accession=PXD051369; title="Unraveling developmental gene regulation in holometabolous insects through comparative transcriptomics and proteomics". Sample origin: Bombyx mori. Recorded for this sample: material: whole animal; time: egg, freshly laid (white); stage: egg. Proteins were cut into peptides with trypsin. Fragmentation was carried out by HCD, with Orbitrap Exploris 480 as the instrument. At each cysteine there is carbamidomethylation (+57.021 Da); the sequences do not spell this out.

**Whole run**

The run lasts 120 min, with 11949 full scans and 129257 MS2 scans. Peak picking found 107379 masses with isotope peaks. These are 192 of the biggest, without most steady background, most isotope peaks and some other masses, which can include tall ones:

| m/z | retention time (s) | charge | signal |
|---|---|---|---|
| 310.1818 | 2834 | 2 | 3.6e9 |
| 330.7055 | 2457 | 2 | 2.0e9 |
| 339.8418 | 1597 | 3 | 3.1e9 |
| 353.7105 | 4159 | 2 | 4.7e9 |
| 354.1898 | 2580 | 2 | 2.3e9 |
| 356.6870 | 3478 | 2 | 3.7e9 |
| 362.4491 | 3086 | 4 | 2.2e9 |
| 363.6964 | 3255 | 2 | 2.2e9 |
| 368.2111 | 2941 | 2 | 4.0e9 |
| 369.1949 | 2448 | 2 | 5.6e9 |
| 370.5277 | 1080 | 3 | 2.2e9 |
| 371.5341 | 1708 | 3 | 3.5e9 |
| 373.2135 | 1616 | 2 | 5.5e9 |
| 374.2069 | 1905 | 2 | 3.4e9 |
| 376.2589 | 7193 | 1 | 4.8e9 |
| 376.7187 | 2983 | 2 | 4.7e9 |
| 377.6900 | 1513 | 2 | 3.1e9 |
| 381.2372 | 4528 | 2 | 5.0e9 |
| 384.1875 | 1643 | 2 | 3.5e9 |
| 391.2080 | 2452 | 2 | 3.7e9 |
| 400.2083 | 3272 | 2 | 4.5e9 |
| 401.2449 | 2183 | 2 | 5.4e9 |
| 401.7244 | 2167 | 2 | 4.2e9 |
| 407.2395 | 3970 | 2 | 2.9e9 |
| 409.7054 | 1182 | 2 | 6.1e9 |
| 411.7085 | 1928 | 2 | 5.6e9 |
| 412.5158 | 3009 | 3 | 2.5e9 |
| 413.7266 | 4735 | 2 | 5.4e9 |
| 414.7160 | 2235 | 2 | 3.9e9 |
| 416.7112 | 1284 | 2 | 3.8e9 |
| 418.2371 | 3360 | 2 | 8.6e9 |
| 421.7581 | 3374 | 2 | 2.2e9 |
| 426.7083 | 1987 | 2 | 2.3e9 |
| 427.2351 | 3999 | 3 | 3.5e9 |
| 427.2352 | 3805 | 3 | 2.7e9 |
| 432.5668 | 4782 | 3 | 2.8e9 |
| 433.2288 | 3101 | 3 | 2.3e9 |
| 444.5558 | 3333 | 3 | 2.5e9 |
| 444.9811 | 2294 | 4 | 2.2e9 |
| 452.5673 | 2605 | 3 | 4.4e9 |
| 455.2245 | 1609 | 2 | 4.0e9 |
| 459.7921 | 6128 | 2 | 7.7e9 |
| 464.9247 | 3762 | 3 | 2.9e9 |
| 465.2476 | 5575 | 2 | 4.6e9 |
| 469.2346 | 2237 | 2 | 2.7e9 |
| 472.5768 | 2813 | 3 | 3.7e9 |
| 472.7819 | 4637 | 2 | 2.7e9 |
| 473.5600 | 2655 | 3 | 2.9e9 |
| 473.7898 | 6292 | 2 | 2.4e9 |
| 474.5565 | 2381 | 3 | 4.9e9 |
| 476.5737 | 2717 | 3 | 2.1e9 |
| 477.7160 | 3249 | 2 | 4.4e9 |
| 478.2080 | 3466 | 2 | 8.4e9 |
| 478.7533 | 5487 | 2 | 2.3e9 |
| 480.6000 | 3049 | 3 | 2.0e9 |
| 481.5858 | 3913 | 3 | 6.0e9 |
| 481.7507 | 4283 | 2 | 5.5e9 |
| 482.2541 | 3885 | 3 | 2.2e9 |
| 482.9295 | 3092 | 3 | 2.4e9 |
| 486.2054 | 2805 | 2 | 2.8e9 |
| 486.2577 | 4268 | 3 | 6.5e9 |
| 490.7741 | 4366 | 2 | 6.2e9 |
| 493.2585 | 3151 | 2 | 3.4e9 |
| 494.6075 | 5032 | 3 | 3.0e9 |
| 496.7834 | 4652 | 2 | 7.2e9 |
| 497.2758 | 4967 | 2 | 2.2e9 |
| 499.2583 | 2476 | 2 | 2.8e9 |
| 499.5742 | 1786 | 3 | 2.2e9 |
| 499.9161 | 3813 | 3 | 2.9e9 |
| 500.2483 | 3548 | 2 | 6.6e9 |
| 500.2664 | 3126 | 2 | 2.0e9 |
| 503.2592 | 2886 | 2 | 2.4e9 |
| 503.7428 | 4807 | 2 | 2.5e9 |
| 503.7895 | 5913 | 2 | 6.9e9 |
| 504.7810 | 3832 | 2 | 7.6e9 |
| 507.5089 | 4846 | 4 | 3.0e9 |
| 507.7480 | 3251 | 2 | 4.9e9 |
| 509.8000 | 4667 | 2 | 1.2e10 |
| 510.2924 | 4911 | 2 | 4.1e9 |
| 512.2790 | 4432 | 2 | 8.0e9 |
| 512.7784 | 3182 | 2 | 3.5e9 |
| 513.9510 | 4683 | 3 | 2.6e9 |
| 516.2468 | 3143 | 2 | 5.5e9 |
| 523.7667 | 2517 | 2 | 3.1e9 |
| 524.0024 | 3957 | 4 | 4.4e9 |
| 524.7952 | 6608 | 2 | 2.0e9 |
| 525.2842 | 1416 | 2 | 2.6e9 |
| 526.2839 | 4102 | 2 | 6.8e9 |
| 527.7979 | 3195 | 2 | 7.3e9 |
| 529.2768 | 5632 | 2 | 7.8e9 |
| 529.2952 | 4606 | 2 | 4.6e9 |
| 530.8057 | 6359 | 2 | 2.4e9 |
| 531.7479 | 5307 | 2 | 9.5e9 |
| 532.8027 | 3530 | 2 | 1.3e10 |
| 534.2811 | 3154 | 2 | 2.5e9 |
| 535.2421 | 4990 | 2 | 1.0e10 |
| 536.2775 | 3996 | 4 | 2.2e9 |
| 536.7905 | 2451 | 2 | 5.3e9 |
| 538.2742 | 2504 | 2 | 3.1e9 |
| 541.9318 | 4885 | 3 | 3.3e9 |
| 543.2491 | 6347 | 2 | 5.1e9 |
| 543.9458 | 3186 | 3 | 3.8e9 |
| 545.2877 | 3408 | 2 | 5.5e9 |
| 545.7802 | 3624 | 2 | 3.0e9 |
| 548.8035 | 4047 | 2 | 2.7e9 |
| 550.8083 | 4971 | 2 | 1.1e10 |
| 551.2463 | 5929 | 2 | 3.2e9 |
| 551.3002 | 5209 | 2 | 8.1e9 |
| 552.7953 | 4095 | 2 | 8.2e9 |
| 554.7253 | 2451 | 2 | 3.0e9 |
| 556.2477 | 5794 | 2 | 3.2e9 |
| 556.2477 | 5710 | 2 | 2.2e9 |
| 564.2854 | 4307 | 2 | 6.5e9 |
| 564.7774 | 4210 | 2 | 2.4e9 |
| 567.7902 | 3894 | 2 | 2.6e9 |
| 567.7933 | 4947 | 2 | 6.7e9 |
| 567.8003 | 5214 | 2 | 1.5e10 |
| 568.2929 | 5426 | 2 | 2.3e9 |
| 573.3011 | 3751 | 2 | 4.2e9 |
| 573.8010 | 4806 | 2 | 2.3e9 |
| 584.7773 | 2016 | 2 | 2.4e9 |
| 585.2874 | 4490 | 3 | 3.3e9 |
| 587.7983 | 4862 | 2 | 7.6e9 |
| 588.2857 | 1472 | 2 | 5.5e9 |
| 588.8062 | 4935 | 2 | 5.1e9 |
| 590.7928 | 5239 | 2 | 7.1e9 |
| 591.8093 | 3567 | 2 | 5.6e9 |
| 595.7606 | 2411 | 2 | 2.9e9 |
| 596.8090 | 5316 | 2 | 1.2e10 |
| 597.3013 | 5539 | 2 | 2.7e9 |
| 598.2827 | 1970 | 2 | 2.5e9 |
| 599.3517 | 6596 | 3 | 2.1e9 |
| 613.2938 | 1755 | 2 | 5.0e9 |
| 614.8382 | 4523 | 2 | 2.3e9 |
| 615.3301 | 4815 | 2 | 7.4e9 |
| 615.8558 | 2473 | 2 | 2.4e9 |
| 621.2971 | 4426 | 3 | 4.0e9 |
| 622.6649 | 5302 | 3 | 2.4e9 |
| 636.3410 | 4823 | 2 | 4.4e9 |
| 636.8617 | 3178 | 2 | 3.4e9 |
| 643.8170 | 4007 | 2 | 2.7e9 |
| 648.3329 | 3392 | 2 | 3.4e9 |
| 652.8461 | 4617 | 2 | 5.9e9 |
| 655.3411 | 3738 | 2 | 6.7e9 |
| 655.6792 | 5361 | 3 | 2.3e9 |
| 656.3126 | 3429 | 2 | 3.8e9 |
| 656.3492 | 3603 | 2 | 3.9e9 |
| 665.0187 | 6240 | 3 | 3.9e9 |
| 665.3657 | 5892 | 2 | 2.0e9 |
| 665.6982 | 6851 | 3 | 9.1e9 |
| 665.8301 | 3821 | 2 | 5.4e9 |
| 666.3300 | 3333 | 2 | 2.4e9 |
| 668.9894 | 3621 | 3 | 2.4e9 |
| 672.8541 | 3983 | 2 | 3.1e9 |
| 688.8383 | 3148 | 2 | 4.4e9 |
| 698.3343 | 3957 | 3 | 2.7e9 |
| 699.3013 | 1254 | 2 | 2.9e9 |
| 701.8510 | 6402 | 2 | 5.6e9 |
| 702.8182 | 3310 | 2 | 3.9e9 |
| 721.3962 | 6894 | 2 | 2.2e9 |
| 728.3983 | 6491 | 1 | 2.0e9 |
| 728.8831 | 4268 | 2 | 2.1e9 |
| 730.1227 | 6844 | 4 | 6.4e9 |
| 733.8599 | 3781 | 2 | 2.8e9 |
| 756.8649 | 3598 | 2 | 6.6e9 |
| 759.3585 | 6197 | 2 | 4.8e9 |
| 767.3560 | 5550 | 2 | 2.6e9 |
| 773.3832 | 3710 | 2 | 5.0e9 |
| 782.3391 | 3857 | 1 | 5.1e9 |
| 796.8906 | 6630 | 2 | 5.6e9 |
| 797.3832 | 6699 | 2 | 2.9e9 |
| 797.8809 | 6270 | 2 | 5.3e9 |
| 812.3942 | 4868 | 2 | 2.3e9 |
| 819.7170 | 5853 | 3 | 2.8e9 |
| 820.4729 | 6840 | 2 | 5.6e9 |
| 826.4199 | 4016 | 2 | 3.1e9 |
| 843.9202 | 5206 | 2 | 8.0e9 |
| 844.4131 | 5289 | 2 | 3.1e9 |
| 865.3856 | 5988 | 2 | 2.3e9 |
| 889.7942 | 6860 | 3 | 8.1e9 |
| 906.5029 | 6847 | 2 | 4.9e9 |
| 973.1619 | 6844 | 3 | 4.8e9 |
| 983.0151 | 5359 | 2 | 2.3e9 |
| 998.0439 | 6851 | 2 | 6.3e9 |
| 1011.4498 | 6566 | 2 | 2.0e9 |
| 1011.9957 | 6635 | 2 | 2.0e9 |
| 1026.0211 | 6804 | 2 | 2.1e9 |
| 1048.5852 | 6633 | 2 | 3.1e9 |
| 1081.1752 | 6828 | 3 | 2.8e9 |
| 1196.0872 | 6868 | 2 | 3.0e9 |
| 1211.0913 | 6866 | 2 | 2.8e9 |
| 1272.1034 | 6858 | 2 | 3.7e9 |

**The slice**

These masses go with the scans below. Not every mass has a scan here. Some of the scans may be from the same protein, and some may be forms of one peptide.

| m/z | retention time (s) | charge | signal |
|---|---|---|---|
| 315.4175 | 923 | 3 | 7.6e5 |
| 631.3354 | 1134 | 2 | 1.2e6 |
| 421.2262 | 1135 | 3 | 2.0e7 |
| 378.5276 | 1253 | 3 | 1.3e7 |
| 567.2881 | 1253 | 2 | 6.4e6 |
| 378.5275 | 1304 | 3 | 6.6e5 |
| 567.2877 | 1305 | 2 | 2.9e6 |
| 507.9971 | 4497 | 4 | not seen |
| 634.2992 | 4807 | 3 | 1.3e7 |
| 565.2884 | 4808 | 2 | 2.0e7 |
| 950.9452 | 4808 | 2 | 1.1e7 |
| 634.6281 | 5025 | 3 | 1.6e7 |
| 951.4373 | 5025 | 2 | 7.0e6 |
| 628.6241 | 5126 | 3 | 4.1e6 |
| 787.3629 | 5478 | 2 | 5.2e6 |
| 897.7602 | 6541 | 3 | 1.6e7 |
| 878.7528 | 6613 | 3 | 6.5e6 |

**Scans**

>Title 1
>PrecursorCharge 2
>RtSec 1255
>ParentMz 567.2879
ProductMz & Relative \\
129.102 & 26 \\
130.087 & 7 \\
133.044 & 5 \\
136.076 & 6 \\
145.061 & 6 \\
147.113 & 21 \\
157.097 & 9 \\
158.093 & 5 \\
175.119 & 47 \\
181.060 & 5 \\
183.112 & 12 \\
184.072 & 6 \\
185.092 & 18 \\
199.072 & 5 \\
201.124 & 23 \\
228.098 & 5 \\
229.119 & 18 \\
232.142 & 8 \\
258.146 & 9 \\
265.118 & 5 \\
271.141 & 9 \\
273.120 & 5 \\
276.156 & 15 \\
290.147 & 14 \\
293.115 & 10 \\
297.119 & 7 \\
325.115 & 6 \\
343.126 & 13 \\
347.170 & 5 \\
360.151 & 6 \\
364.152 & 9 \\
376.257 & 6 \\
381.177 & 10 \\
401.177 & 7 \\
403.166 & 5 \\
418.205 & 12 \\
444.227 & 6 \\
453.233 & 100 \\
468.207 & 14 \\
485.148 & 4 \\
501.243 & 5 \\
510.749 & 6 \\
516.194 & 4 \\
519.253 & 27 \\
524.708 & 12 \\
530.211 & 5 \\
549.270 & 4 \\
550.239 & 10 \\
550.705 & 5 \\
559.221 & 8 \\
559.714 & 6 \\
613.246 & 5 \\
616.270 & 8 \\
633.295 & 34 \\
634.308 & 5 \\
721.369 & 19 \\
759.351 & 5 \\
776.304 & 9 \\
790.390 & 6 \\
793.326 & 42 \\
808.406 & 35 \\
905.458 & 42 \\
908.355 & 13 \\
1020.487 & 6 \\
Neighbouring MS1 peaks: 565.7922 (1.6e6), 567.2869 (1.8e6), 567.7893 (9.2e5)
Identified fragments: 147.113 y1 +K, 376.257 y3 +TK, 721.369 y6 +SEE, 808.406 y7 +S, 905.458 y8 +P, 453.233 y8++, 1020.487 y9 +D, 510.749 y9++, 229.119 b2 +LD, 129.102 y1-H2O, 130.087 y1-NH3, 790.390 y7-H2O, 444.227 y8-H2O++, 201.124 a2, 530.211 int. PSSEE
Matches: {"LDPSSEETKK": 0.99}

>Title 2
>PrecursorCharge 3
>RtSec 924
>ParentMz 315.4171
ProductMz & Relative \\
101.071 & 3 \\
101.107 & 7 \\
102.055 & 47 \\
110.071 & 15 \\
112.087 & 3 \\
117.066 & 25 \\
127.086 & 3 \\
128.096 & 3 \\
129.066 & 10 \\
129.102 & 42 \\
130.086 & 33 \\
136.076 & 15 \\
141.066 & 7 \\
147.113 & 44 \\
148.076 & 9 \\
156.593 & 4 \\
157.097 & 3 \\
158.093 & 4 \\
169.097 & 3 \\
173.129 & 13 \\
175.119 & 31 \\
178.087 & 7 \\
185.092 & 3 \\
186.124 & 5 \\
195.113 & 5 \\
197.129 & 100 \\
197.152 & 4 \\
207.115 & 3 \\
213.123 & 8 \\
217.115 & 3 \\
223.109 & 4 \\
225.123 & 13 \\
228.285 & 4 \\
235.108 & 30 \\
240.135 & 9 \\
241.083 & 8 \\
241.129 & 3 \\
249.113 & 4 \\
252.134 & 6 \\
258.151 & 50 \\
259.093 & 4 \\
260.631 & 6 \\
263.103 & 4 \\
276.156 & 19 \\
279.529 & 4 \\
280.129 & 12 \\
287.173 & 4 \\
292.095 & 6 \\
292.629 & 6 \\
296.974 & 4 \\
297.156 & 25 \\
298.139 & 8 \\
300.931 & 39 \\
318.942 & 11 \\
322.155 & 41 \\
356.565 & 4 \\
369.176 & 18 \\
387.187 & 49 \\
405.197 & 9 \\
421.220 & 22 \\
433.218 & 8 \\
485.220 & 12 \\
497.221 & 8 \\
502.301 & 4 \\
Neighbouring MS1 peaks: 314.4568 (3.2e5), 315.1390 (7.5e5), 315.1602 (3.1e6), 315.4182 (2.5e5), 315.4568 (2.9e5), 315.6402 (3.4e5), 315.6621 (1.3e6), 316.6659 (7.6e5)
Identified fragments: none
Matches: unidentified

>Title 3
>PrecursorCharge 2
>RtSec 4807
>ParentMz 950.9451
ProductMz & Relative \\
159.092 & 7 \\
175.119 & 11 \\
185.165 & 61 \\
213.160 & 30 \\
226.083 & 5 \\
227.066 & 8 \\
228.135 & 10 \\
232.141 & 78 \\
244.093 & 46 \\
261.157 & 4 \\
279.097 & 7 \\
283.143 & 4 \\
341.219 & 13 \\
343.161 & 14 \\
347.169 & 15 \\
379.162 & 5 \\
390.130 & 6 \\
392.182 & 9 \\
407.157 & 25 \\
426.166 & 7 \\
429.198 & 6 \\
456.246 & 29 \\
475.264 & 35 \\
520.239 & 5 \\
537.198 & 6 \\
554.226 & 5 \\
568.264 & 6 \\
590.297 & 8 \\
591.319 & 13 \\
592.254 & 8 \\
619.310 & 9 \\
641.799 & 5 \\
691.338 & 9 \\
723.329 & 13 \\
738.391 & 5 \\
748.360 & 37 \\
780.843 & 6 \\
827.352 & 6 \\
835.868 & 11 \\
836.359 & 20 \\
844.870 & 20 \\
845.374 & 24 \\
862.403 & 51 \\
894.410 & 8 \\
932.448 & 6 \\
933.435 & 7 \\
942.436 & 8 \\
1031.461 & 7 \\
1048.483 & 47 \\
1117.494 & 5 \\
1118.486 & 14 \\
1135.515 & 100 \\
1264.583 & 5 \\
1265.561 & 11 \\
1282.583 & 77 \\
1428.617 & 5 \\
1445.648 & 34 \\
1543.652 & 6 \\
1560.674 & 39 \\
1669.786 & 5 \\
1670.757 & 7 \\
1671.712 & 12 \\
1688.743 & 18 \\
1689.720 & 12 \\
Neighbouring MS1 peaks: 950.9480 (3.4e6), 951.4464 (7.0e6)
Identified fragments: 175.119 y1 +R, 232.141 y2 +G, 347.169 y3 +D, 475.264 y4 +K, 691.338 y6 +TD, 748.360 y7 +G, 862.403 y8 +N, 1048.483 y9 +W, 1135.515 y10 +S, 568.264 y10++, 1282.583 y11 +F, 641.799 y11++, 1445.648 y12 +Y, 723.329 y12++, 1560.674 y13 +D, 780.843 y13++, 1688.743 y14 +Q, 844.870 y14++, 894.410 y15++ +V, 213.160 b2 +LV, 341.219 b3 +Q, 456.246 b4 +D, 619.310 b5 +Y, 845.374 y8-NH3, 1031.461 y9-NH3, 1118.486 y10-NH3, 1264.583 y11-H2O, 1265.561 y11-NH3, 1428.617 y12-NH3, 1543.652 y13-NH3, 1671.712 y14-NH3, 835.868 y14-H2O++, 836.359 y14-NH3++, 185.165 a2, 591.319 a5, 942.436 precursor-NH3++, 228.135 int. VQ, 244.093 int. QD, 279.097 int. DY, 343.161 int. VQD, 407.157 int. QDY, 426.166 int. DYF, 554.226 int. QDYF, 159.092 immonium W
Matches: {"LVQDYFSWNGTDKDGR": 0.99}

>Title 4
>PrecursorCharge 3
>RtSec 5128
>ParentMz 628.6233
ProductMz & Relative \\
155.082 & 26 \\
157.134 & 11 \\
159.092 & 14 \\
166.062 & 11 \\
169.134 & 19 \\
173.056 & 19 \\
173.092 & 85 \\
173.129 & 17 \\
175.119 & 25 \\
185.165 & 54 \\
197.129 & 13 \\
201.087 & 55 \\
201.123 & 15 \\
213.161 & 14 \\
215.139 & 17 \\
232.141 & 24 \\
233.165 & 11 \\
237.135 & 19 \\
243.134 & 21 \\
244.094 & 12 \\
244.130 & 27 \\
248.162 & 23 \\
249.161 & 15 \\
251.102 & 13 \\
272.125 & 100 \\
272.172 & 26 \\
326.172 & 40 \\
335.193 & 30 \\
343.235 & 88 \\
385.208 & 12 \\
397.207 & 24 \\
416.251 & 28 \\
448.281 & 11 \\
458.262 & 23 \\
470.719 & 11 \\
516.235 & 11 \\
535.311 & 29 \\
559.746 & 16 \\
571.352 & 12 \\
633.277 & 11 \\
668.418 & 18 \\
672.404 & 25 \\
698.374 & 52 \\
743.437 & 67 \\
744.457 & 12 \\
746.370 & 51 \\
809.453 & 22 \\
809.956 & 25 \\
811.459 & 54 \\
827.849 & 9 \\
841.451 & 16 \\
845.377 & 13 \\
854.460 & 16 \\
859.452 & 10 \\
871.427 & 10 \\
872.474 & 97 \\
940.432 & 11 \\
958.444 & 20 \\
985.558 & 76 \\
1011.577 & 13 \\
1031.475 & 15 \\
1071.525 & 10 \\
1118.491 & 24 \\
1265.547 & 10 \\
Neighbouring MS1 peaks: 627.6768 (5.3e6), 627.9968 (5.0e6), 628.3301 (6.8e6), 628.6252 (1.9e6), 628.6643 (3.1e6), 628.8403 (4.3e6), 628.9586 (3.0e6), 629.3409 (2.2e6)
Identified fragments: 175.119 y1 +R, 232.141 y2 +G, 845.377 y8, 516.235 y9++ +W, 1118.491 y10 +S, 559.746 y10++, 1265.547 y11 +F, 633.277 y11++, 213.161 b2 +LV, 827.849 y14-NH3++, 185.165 a2, 159.092 immonium W
Matches: {"LVQDYFSWN[-17.0265]GTDKDGR": 0.35, "none of these": 0.65}

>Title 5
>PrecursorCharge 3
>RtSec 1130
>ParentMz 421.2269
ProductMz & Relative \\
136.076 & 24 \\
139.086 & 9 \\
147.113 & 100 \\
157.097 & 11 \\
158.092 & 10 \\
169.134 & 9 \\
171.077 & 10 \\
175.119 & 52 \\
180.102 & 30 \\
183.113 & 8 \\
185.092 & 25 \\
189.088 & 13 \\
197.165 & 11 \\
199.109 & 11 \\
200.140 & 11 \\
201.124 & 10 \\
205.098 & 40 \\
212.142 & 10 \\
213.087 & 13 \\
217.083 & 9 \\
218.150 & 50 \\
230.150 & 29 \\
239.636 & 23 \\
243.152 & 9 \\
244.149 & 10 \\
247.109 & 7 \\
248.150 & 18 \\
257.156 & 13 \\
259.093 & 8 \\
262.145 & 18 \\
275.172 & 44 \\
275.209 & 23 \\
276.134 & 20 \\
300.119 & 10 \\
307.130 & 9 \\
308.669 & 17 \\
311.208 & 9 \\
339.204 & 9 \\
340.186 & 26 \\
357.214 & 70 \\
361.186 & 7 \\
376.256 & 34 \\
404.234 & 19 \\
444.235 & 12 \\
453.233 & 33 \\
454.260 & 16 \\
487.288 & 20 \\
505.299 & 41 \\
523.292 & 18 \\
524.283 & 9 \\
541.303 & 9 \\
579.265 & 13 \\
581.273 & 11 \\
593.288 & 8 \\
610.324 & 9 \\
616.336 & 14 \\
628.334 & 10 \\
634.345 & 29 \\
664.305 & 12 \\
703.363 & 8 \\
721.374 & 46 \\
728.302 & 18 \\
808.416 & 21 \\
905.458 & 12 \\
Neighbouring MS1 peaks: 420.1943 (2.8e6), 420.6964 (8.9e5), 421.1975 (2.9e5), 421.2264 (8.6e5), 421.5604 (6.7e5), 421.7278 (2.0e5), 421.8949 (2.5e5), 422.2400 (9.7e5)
Compared with scan 1, the neutral mass is about 128.10 Da heavier. The peaks in common include scan 1's y1, y3, y6, y7, y8 and y8++. Shifted by that mass: that scan's b2 to 357.214 (b3 here).
Identified fragments: 147.113 y1 +K, 275.209 y2 +K, 376.256 y3 +T, 505.299 y4 +E, 634.345 y5 +E, 721.374 y6 +S, 361.186 y6++, 808.416 y7 +S, 905.458 y8 +P, 453.233 y8++, 357.214 b3 +KLD, 541.303 b5 +PS, 628.334 b6 +S, 487.288 y4-H2O, 244.149 y4-H2O++, 616.336 y5-H2O, 308.669 y5-H2O++, 703.363 y6-H2O, 339.204 b3-H2O, 340.186 b3-NH3, 523.292 b5-H2O, 262.145 b5-H2O++, 610.324 b6-H2O, 157.097 int. PS-CO, 185.092 int. PS, 189.088 int. SE-CO, 212.142 int. TK-H2O, 213.087 int. DP, 217.083 int. SE, 230.150 int. TK, 259.093 int. EE, 300.119 int. DPS
Matches: {"KLDPSSEETKK": 0.99}

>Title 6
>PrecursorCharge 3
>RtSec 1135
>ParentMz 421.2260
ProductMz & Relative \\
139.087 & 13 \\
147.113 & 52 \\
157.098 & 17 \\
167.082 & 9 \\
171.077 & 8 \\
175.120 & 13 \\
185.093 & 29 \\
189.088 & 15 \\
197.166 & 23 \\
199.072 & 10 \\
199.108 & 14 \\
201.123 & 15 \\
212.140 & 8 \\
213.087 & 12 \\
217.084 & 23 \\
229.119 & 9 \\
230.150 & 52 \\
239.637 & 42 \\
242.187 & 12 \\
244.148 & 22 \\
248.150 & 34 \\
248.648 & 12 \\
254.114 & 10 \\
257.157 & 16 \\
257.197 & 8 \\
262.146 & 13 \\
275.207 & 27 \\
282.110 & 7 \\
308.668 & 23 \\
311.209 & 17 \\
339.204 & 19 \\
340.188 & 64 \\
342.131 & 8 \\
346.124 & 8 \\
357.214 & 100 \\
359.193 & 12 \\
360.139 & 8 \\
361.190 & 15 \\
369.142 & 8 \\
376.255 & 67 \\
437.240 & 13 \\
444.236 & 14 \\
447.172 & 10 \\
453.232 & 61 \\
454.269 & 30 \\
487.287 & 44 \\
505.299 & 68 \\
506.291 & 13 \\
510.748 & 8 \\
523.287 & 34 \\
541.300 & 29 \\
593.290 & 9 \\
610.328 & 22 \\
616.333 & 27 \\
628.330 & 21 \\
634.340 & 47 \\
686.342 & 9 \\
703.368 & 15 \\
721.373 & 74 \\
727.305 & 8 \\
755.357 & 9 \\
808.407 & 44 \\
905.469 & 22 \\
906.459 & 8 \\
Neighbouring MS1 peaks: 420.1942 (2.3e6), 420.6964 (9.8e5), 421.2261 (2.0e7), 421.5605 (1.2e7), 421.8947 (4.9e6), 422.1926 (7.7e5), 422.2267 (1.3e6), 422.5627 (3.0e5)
The same precursor as scan 5 and at about the same time. The peaks in common include that scan's y2, y3, y4, y5, y6, y6++, y7 and y8++.
Identified fragments: 147.113 y1 +K, 275.207 y2 +K, 376.255 y3 +T, 505.299 y4 +E, 634.340 y5 +E, 721.373 y6 +S, 361.190 y6++, 808.407 y7 +S, 453.232 y8++ +P, 510.748 y9++ +D, 242.187 b2 +KL, 357.214 b3 +D, 454.269 b4 +P, 541.300 b5 +S, 628.330 b6 +S, 257.197 y2-H2O, 487.287 y4-H2O, 244.148 y4-H2O++, 616.333 y5-H2O, 308.668 y5-H2O++, 703.368 y6-H2O, 339.204 b3-H2O, 340.188 b3-NH3, 437.240 b4-NH3, 523.287 b5-H2O, 262.146 b5-H2O++, 157.098 int. PS-CO, 167.082 int. PS-H2O, 185.093 int. PS, 189.088 int. SE-CO, 199.072 int. SE-H2O, 201.123 int. LD-CO, 212.140 int. TK-H2O, 213.087 int. DP, 217.084 int. SE, 229.119 int. LD, 230.150 int. TK, 342.131 int. EET-H2O, 346.124 int. SEE, 359.193 int. ETK, 360.139 int. EET, 447.172 int. SEET
Matches: {"KLDPSSEETKK": 0.99}

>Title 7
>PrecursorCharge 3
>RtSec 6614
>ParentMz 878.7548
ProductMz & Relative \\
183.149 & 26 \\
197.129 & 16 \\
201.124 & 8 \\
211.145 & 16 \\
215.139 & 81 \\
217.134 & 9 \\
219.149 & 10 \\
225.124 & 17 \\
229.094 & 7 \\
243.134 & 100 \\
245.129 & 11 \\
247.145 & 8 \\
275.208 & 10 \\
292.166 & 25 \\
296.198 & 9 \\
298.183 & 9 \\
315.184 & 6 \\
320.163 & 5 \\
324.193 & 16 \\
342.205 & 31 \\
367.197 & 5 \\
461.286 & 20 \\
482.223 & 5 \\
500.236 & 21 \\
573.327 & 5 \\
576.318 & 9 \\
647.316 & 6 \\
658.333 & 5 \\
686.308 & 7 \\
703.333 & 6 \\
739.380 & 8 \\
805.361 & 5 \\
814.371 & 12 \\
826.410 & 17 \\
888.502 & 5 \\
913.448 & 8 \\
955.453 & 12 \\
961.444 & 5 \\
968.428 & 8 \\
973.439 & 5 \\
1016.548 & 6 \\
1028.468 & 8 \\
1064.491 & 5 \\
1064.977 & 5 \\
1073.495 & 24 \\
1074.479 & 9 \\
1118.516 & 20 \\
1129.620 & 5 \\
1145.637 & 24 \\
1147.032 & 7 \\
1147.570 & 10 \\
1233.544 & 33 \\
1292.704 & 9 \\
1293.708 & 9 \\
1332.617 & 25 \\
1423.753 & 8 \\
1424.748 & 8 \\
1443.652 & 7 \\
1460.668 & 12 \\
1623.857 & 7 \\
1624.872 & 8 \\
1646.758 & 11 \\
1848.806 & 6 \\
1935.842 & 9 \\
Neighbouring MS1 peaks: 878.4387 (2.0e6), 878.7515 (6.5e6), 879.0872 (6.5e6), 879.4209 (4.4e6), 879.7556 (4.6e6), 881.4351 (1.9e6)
Identified fragments: 275.208 y2 +KK, 461.286 y3 +W, 576.318 y4 +D, 739.380 y5 +Y, 826.410 y6 +S, 955.453 y7 +E, 1118.516 y8 +Y, 1233.544 y9 +D, 1332.617 y10 +V, 1460.668 y11 +Q, 1646.758 y12 +W, 1848.806 y14 +SD, 1935.842 y15 +S, 968.428 y15++, 1073.495 y17++ +PL, 1147.032 y18++ +F, 243.134 b2 +EL, 342.205 b3 +V, 1443.652 y11-NH3, 1064.491 y17-H2O++, 1064.977 y17-NH3++, 225.124 b2-H2O, 324.193 b3-H2O, 215.139 a2, 183.149 int. PL-CO, 201.124 int. LS, 211.145 int. PL, 217.134 int. FP-CO, 219.149 int. VF-CO, 245.129 int. FP, 247.145 int. VF, 315.184 int. WK, 500.236 int. PLSSD
Matches: {"ELVFPLSSDWQVDYESYDWKK": 0.99}

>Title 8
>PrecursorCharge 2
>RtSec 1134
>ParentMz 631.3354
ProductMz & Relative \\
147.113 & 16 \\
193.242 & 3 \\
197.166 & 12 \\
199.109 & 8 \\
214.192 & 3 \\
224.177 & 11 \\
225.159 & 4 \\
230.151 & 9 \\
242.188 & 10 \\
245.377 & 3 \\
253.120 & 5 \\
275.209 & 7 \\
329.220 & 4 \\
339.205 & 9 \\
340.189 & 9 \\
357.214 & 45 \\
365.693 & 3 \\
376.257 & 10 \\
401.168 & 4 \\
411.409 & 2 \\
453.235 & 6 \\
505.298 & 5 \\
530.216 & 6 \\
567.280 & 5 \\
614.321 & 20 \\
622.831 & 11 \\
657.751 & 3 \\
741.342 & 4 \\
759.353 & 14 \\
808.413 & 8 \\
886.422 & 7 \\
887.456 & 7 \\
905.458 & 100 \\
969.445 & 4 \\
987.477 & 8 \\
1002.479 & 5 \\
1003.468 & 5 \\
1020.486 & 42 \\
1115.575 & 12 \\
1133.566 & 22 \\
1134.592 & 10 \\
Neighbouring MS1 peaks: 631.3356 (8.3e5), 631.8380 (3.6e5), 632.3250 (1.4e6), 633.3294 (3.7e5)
The same neutral mass as scan 6, at another charge and at about the same time. The peaks in common include that scan's b2, b3, y1, y2, y3, y4, y7 and y8++.
Identified fragments: 147.113 y1 +K, 275.209 y2 +K, 376.257 y3 +T, 505.298 y4 +E, 808.413 y7 +SSE, 905.458 y8 +P, 453.235 y8++, 1020.486 y9 +D, 1133.566 y10 +L, 567.280 y10++, 242.188 b2 +KL, 357.214 b3 +D, 886.422 b8, 987.477 b9 +T, 1115.575 b10 +K, 887.456 y8-H2O, 1002.479 y9-H2O, 1003.468 y9-NH3, 224.177 b2-H2O, 225.159 b2-NH3, 339.205 b3-H2O, 340.189 b3-NH3, 969.445 b9-H2O, 214.192 a2, 329.220 a3, 622.831 precursor-NH3++, 230.151 int. TK, 401.168 int. PSSE
Matches: {"KLDPSSEETKK": 0.99}

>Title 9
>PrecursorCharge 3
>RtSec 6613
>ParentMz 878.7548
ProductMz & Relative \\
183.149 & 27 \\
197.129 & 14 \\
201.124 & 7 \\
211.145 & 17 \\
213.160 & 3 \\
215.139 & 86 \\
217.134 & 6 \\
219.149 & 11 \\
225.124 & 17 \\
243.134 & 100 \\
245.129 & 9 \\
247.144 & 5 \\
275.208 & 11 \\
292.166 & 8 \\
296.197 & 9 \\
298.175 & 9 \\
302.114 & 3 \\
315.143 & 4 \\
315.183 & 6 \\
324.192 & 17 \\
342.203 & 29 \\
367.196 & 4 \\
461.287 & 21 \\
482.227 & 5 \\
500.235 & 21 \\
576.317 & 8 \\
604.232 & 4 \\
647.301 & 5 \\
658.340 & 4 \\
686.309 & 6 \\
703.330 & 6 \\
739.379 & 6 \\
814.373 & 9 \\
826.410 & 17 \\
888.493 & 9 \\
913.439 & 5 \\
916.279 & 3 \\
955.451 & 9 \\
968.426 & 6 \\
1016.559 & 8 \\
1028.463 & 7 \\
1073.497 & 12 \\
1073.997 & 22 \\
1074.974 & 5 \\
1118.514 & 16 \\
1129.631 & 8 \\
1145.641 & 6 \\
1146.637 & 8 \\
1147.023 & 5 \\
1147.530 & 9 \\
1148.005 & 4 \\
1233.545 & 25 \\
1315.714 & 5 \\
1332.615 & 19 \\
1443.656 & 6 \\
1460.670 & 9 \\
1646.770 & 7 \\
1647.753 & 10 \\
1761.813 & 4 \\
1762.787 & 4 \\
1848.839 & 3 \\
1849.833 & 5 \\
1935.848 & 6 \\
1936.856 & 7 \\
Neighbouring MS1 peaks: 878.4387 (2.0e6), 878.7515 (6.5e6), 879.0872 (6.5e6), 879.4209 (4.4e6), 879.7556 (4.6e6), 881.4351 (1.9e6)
The same precursor as scan 7 and at about the same time. Recurring here: scan 7's y9, y10, y11, y12, y15, y15++, y17++ and y18++.
Identified fragments: 275.208 y2 +KK, 461.287 y3 +W, 576.317 y4 +D, 739.379 y5 +Y, 826.410 y6 +S, 955.451 y7 +E, 1118.514 y8 +Y, 1233.545 y9 +D, 1332.615 y10 +V, 1460.670 y11 +Q, 1646.770 y12 +W, 1935.848 y15 +SSD, 968.426 y15++, 1073.497 y17++ +PL, 1147.023 y18++ +F, 243.134 b2 +EL, 342.203 b3 +V, 1443.656 y11-NH3, 225.124 b2-H2O, 324.192 b3-H2O, 215.139 a2, 183.149 int. PL-CO, 201.124 int. LS, 211.145 int. PL, 213.160 int. LV, 217.134 int. FP-CO, 219.149 int. VF-CO, 245.129 int. FP, 247.144 int. VF, 298.175 int. PLS, 302.114 int. DW, 315.143 int. WQ, 315.183 int. WK, 500.235 int. PLSSD, 1073.997 y17++ 13C, 1147.530 y18++ 13C, 1936.856 y15 13C
Matches: {"ELVFPLSSDWQVDYESYDWKK": 0.99}

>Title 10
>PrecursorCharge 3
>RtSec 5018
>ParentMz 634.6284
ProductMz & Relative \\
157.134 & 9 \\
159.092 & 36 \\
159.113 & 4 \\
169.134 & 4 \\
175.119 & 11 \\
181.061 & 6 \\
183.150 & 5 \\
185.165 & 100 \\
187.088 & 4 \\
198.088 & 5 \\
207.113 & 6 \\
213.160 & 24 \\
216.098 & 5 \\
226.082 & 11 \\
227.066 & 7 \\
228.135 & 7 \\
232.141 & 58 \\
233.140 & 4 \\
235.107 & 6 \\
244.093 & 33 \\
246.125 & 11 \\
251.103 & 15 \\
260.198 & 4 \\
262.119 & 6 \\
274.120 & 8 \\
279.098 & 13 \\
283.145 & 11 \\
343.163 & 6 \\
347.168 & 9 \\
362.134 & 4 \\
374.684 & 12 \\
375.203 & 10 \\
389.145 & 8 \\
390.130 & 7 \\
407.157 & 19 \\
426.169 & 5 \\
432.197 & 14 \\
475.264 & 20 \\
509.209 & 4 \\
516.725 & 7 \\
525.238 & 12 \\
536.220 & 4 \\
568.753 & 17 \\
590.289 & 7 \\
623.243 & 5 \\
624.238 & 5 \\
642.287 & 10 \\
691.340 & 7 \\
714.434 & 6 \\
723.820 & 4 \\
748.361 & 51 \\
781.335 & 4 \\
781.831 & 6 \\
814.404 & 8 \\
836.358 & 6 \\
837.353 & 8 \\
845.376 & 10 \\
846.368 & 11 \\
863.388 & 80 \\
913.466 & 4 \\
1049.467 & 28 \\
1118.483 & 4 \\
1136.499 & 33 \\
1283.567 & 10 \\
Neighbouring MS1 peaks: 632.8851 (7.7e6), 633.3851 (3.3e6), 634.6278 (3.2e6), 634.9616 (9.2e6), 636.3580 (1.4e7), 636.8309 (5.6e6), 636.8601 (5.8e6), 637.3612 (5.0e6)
Against scan 3, the neutral mass is about 0.99 Da heavier. Recurring here: that scan's b2, y1, y2, y3, y4, y6 and y7. Shifted by that mass, divided by the ion's charge: scan 3's y8 to 863.388, y9 to 1049.467, y10 to 1136.499, y10++ to 568.753, y11 to 1283.567.
Identified fragments: 175.119 y1 +R, 232.141 y2 +G, 347.168 y3 +D, 475.264 y4 +K, 590.289 y5 +D, 691.340 y6 +T, 748.361 y7 +G, 374.684 y7++, 863.388 y8 +N[+0.9840], 432.197 y8++, 1049.467 y9 +W, 525.238 y9++, 1136.499 y10 +S, 568.753 y10++, 1283.567 y11 +F, 642.287 y11++, 723.820 y12++ +Y, 781.335 y13++ +D, 213.160 b2 +LV, 846.368 y8-NH3, 516.725 y9-NH3++, 1118.483 y10-H2O, 836.358 y14-H2O++, 185.165 a2, 207.113 int. FS-CO, 216.098 int. QD-CO, 228.135 int. VQ, 235.107 int. FS, 244.093 int. QD, 246.125 int. SW-CO, 251.103 int. DY-CO, 274.120 int. SW, 279.098 int. DY, 343.163 int. VQD, 389.145 int. SWN[+0.9840], 407.157 int. QDY, 426.169 int. DYF, 159.092 immonium W, 781.831 y13++ 13C
Matches: {"LVQDYFSWN[+0.9840]GTDKDGR": 0.99}

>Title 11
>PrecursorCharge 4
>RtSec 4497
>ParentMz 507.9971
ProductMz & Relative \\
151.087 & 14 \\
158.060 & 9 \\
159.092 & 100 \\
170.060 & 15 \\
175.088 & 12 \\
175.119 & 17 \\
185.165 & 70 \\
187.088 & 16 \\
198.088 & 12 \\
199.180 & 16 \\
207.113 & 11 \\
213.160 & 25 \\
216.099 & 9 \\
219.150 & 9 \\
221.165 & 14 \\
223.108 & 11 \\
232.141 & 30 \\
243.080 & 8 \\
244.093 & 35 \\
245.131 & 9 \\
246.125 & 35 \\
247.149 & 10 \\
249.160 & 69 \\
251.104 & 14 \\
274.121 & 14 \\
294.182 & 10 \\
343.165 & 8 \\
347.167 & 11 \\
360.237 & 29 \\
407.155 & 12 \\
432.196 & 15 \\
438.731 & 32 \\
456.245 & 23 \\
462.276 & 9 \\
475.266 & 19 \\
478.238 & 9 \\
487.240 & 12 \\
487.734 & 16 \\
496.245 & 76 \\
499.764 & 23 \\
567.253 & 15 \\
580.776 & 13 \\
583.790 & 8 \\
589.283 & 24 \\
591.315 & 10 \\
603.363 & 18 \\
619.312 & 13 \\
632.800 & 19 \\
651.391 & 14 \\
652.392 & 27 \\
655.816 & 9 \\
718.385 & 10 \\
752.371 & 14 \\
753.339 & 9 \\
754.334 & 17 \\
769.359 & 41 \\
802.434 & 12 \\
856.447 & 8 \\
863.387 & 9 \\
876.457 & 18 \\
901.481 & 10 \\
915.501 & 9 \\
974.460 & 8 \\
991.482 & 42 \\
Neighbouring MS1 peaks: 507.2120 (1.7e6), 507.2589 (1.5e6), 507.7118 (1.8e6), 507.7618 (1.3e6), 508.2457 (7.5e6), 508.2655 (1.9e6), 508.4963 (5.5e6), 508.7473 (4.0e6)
Against scan 3, the neutral mass is about 128.08 Da heavier. Shared peaks include that scan's b2, b4 and b5. Moved by the same mass: that scan's y7 to 876.457 (y8 here).
Identified fragments: 360.237 y3 +GRK, 475.266 y4 +D, 159.092 y4+++, 603.363 y5 +K, 718.385 y6 +D, 876.457 y8 +GT, 438.731 y8++, 213.160 b2 +LV, 456.245 b4 +QD, 619.312 b5 +Y, 487.240 y9-NH3++, 769.359 b13-NH3++, 185.165 a2, 591.315 a5, 343.165 int. VQD, 407.155 int. QDY
Matches: {"LVQDYFSWNGTDKDGRK": 0.90}

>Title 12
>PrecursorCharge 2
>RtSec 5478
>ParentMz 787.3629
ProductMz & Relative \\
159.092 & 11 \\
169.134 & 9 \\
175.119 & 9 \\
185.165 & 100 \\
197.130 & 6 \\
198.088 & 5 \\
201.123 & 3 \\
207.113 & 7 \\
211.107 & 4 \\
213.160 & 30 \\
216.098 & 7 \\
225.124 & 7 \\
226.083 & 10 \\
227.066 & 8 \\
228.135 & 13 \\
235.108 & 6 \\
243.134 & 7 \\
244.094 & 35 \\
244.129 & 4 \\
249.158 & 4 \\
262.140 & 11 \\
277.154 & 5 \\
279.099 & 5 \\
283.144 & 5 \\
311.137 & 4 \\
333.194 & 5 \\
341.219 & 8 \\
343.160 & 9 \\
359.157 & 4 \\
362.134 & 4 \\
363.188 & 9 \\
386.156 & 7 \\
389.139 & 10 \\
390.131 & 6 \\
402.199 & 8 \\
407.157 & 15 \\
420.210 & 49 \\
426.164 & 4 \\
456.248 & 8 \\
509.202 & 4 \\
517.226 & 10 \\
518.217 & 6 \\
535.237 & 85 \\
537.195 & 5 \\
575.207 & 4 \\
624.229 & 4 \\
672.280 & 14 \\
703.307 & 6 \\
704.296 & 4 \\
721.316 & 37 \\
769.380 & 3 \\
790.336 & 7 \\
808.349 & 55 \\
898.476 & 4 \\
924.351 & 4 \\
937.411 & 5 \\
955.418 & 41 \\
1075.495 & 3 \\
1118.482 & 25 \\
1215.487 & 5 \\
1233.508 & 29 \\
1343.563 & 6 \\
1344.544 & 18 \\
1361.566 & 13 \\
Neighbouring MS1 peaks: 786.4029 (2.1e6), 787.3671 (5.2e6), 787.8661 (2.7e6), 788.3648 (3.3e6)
Relative to scan 10, the neutral mass is about 328.15 Da lighter. Shared peaks include that scan's b2. Shifted by that mass: scan 10's y5 to 262.140 (y2 here), y6 to 363.188 (y3 here), y7 to 420.210 (y4 here), y8 to 535.237 (y5 here), y9 to 721.316 (y6 here).
Identified fragments: 262.140 y2 +DK, 363.188 y3 +T, 420.210 y4 +G, 535.237 y5 +N[+0.9840], 721.316 y6 +W, 808.349 y7 +S, 955.418 y8 +F, 1118.482 y9 +Y, 1233.508 y10 +D, 1361.566 y11 +Q, 213.160 b2 +LV, 341.219 b3 +Q, 456.248 b4 +D, 244.129 y2-H2O, 402.199 y4-H2O, 517.226 y5-H2O, 703.307 y6-H2O, 704.296 y6-NH3, 790.336 y7-H2O, 937.411 y8-H2O, 1215.487 y10-H2O, 1343.563 y11-H2O, 1344.544 y11-NH3, 672.280 y11-H2O++, 185.165 a2, 207.113 int. FS-CO, 216.098 int. QD-CO, 228.135 int. VQ, 235.108 int. FS, 244.094 int. QD, 279.099 int. DY, 283.144 int. YF-CO, 311.137 int. YF, 343.160 int. VQD, 407.157 int. QDY, 426.164 int. DYF, 159.092 immonium W
Matches: {"LVQDYFSWN[+0.9840]GTDK": 0.99}

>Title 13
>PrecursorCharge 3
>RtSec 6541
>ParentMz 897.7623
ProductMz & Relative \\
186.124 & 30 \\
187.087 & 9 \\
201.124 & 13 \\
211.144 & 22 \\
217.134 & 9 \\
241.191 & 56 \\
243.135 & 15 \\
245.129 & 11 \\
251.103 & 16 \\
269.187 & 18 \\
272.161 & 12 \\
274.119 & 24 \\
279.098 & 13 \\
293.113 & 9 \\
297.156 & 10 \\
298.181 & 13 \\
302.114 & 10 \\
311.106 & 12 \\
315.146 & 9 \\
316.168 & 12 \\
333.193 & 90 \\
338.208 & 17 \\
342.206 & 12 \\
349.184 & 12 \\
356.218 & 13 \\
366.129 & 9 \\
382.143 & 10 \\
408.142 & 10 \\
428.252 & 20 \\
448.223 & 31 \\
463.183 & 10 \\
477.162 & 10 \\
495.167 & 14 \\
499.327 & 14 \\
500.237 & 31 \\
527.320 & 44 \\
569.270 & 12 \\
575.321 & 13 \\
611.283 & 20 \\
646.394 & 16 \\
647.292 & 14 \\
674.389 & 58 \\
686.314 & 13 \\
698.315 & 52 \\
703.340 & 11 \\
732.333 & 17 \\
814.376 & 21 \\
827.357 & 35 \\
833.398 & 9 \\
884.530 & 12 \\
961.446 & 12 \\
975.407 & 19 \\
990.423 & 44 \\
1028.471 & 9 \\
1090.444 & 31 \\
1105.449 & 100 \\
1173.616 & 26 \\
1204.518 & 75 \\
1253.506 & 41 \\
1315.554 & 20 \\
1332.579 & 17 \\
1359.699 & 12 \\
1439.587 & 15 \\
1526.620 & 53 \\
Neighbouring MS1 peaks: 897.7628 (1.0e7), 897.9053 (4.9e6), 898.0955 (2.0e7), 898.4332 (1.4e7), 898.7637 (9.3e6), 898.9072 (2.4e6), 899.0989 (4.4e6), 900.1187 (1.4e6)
Identified fragments: 333.193 y2 +WK, 448.223 y3 +D, 611.283 y4 +Y, 698.315 y5 +S, 827.357 y6 +E, 990.423 y7 +Y, 1105.449 y8 +D, 1204.518 y9 +V, 1332.579 y10 +Q, 186.124 b2 +GK, 428.252 b4 +EL, 527.320 b5 +V, 674.389 b6 +F, 884.530 b8 +PL, 1173.616 b11 +SSD, 1359.699 b12 +W, 316.168 y2-NH3, 1315.554 y10-NH3, 297.156 b3-H2O, 499.327 a5, 646.394 a6, 201.124 int. LS, 211.144 int. PL, 217.134 int. FP-CO, 243.135 int. EL, 245.129 int. FP, 251.103 int. SY, 274.119 int. DW-CO, 279.098 int. DY, 293.113 int. YE, 302.114 int. DW, 315.146 int. WQ, 342.206 int. ELV, 366.129 int. SYD, 408.142 int. DYE, 500.237 int. PLSSD, 686.314 int. PLSSDW
Matches: {"GKELVFPLSSDWQVDYESYDWK": 0.99}

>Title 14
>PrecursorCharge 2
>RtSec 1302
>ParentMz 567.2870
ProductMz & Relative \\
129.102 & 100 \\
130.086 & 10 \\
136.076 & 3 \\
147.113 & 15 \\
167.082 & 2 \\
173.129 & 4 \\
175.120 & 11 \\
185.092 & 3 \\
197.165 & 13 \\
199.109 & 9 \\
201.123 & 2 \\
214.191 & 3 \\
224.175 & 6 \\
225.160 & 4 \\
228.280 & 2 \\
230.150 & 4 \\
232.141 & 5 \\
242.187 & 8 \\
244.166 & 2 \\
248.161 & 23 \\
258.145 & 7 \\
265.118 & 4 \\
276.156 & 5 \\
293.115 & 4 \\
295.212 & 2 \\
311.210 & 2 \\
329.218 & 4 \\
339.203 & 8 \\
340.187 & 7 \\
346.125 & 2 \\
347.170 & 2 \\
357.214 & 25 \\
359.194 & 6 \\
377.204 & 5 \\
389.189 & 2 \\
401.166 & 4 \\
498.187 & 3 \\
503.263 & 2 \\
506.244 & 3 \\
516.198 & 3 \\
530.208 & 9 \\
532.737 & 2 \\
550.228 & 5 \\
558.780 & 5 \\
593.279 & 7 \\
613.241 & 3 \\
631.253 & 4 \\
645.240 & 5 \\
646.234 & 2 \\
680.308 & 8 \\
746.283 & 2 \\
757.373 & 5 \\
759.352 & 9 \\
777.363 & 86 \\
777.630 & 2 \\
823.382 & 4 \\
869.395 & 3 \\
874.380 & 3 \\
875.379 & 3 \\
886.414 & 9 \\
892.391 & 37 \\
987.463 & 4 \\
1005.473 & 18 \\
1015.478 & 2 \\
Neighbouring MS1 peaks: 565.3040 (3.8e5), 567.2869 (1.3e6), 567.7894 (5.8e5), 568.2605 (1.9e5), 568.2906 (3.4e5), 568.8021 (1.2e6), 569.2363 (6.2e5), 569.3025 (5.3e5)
Compared with scan 6, this peptide measures about 128.10 Da lighter. Recurring here: scan 6's b2, b3 and y1. Moved by the same mass: scan 6's y3 to 248.161 (y2 here), y4 to 377.204 (y3 here), y5 to 506.244 (y4 here), y6 to 593.279 (y5 here), y7 to 680.308 (y6 here).
Identified fragments: 147.113 y1 +K, 248.161 y2 +T, 377.204 y3 +E, 506.244 y4 +E, 593.279 y5 +S, 680.308 y6 +S, 777.363 y7 +P, 389.189 y7++, 892.391 y8 +D, 1005.473 y9 +L, 242.187 b2 +KL, 357.214 b3 +D, 757.373 b7, 886.414 b8 +E, 987.463 b9 +T, 129.102 y1-H2O, 130.086 y1-NH3, 230.150 y2-H2O, 359.194 y3-H2O, 759.352 y7-H2O, 874.380 y8-H2O, 224.175 b2-H2O, 225.160 b2-NH3, 339.203 b3-H2O, 340.187 b3-NH3, 869.395 b8-NH3, 214.191 a2, 329.218 a3, 558.780 precursor-NH3++, 167.082 int. PS-H2O, 185.092 int. PS, 346.125 int. SEE, 401.166 int. PSSE, 530.208 int. PSSEE, 631.253 int. PSSEET, 875.379 y8-H2O 13C
Matches: {"KLDPSSEETK": 0.99}

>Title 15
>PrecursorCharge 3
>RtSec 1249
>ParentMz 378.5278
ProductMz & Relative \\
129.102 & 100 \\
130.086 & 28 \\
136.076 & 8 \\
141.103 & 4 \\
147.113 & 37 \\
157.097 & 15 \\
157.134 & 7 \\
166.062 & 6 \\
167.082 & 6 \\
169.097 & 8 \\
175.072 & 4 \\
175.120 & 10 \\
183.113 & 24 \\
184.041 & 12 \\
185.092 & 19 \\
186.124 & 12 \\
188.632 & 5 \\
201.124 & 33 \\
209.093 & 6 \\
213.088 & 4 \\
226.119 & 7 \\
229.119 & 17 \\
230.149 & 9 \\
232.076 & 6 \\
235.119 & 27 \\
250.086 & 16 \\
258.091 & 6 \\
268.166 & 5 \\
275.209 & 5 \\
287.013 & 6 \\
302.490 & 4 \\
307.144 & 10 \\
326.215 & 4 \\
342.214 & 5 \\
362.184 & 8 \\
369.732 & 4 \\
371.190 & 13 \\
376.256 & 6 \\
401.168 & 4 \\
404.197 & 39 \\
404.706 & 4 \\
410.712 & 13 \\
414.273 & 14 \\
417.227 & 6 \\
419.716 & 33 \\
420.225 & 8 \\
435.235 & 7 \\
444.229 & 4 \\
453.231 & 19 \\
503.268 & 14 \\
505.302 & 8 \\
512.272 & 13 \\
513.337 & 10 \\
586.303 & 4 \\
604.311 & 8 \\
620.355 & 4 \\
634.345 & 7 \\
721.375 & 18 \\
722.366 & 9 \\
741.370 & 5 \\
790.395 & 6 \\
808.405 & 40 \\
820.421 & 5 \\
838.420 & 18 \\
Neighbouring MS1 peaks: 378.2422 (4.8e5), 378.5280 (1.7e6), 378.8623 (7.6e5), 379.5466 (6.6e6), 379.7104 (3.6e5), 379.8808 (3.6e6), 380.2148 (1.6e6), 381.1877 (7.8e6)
The same neutral mass as scan 1, at another charge and at about the same time. Recurring here: that scan's b2, y1, y3, y6, y7 and y8++.
Identified fragments: 147.113 y1 +K, 275.209 y2 +K, 376.256 y3 +T, 188.632 y3++, 505.302 y4 +E, 634.345 y5 +E, 721.375 y6 +S, 808.405 y7 +S, 404.706 y7++, 453.231 y8++ +P, 302.490 y8+++, 229.119 b2 +LD, 129.102 y1-H2O, 130.086 y1-NH3, 790.395 y7-H2O, 444.229 y8-H2O++, 201.124 a2, 401.168 int. PSSE
Matches: {"LDPSSEETKK": 0.99}

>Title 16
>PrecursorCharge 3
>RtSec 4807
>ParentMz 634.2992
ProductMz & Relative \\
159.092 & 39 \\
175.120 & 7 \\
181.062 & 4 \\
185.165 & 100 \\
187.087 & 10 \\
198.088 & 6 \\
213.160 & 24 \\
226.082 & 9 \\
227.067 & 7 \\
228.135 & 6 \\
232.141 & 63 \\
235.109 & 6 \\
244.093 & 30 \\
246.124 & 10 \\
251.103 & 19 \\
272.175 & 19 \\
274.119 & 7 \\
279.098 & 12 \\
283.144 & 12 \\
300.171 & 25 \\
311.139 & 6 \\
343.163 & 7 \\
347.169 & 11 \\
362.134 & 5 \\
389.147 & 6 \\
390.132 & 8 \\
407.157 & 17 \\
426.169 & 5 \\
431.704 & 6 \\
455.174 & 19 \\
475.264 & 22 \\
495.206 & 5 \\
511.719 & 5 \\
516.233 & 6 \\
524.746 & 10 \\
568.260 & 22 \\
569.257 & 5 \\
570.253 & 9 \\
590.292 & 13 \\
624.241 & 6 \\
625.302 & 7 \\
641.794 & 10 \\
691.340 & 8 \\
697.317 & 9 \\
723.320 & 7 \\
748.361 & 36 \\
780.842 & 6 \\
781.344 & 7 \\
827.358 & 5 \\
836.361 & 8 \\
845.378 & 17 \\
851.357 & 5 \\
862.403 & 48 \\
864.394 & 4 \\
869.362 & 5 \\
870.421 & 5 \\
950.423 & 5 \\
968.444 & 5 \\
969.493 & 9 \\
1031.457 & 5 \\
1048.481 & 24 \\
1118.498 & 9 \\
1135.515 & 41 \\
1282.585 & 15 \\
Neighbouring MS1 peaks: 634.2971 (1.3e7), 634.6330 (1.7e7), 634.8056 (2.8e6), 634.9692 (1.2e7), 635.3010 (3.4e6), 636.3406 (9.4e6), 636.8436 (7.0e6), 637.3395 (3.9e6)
Same neutral mass as scan 3, in a different charge state and at about the same time. Shared peaks include scan 3's y8, y9, y10, y10++, y11, y11++, y12++ and y13++.
Identified fragments: 175.120 y1 +R, 232.141 y2 +G, 347.169 y3 +D, 475.264 y4 +K, 590.292 y5 +D, 691.340 y6 +T, 748.361 y7 +G, 862.403 y8 +N, 431.704 y8++, 1048.481 y9 +W, 524.746 y9++, 1135.515 y10 +S, 568.260 y10++, 1282.585 y11 +F, 641.794 y11++, 723.320 y12++ +Y, 780.842 y13++ +D, 213.160 b2 +LV, 845.378 y8-NH3, 1031.457 y9-NH3, 516.233 y9-NH3++, 1118.498 y10-NH3, 836.361 y14-NH3++, 185.165 a2, 228.135 int. VQ, 235.109 int. FS, 244.093 int. QD, 246.124 int. SW-CO, 251.103 int. DY-CO, 274.119 int. SW, 279.098 int. DY, 283.144 int. YF-CO, 311.139 int. YF, 343.163 int. VQD, 407.157 int. QDY, 426.169 int. DYF, 159.092 immonium W, 781.344 y13++ 13C
Matches: {"LVQDYFSWNGTDKDGR": 0.99}

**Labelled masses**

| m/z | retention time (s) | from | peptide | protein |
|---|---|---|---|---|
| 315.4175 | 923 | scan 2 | unknown | - |
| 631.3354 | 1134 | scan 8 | KLDPSSEETKK | Elongation factor 1-gamma (A0A8R2DL95) |
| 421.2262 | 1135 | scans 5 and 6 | KLDPSSEETKK | Elongation factor 1-gamma (A0A8R2DL95) |
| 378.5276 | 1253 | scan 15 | LDPSSEETKK | Elongation factor 1-gamma (A0A8R2DL95) |
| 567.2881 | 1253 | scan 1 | LDPSSEETKK | Elongation factor 1-gamma (A0A8R2DL95) |
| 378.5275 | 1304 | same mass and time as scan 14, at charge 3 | KLDPSSEETK | Elongation factor 1-gamma (A0A8R2DL95) |
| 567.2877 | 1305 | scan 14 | KLDPSSEETK | Elongation factor 1-gamma (A0A8R2DL95) |
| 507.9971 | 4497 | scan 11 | LVQDYFSWNGTDKDGRK | Elongation factor 1-gamma (A0A8R2DL95) |
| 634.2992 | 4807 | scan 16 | LVQDYFSWNGTDKDGR | Elongation factor 1-gamma (A0A8R2DL95) |
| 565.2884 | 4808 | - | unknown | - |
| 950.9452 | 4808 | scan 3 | LVQDYFSWNGTDKDGR | Elongation factor 1-gamma (A0A8R2DL95) |
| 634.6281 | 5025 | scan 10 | LVQDYFSWN[+0.9840]GTDKDGR | Elongation factor 1-gamma (A0A8R2DL95) |
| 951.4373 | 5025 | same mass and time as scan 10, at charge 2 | LVQDYFSWN[+0.9840]GTDKDGR | Elongation factor 1-gamma (A0A8R2DL95) |
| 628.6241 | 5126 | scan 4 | LVQDYFSWN[-17.0265]GTDKDGR (only a guess) | Elongation factor 1-gamma (A0A8R2DL95), if the peptide is right |
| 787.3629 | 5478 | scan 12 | LVQDYFSWN[+0.9840]GTDK | Elongation factor 1-gamma (A0A8R2DL95) |
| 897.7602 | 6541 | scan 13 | GKELVFPLSSDWQVDYESYDWK | Elongation factor 1-gamma (A0A8R2DL95) |
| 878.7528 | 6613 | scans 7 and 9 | ELVFPLSSDWQVDYESYDWKK | Elongation factor 1-gamma (A0A8R2DL95) |

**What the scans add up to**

- Scans 1, 3, 5, 6, 7, 8, 9, 10, 11, 12, 13, 14, 15 and 16: 8 peptides of Elongation factor 1-gamma (692391, A0A8R2DL95). These scans cover residues 411-460 of its 468 residues. Scan 4 may belong here too.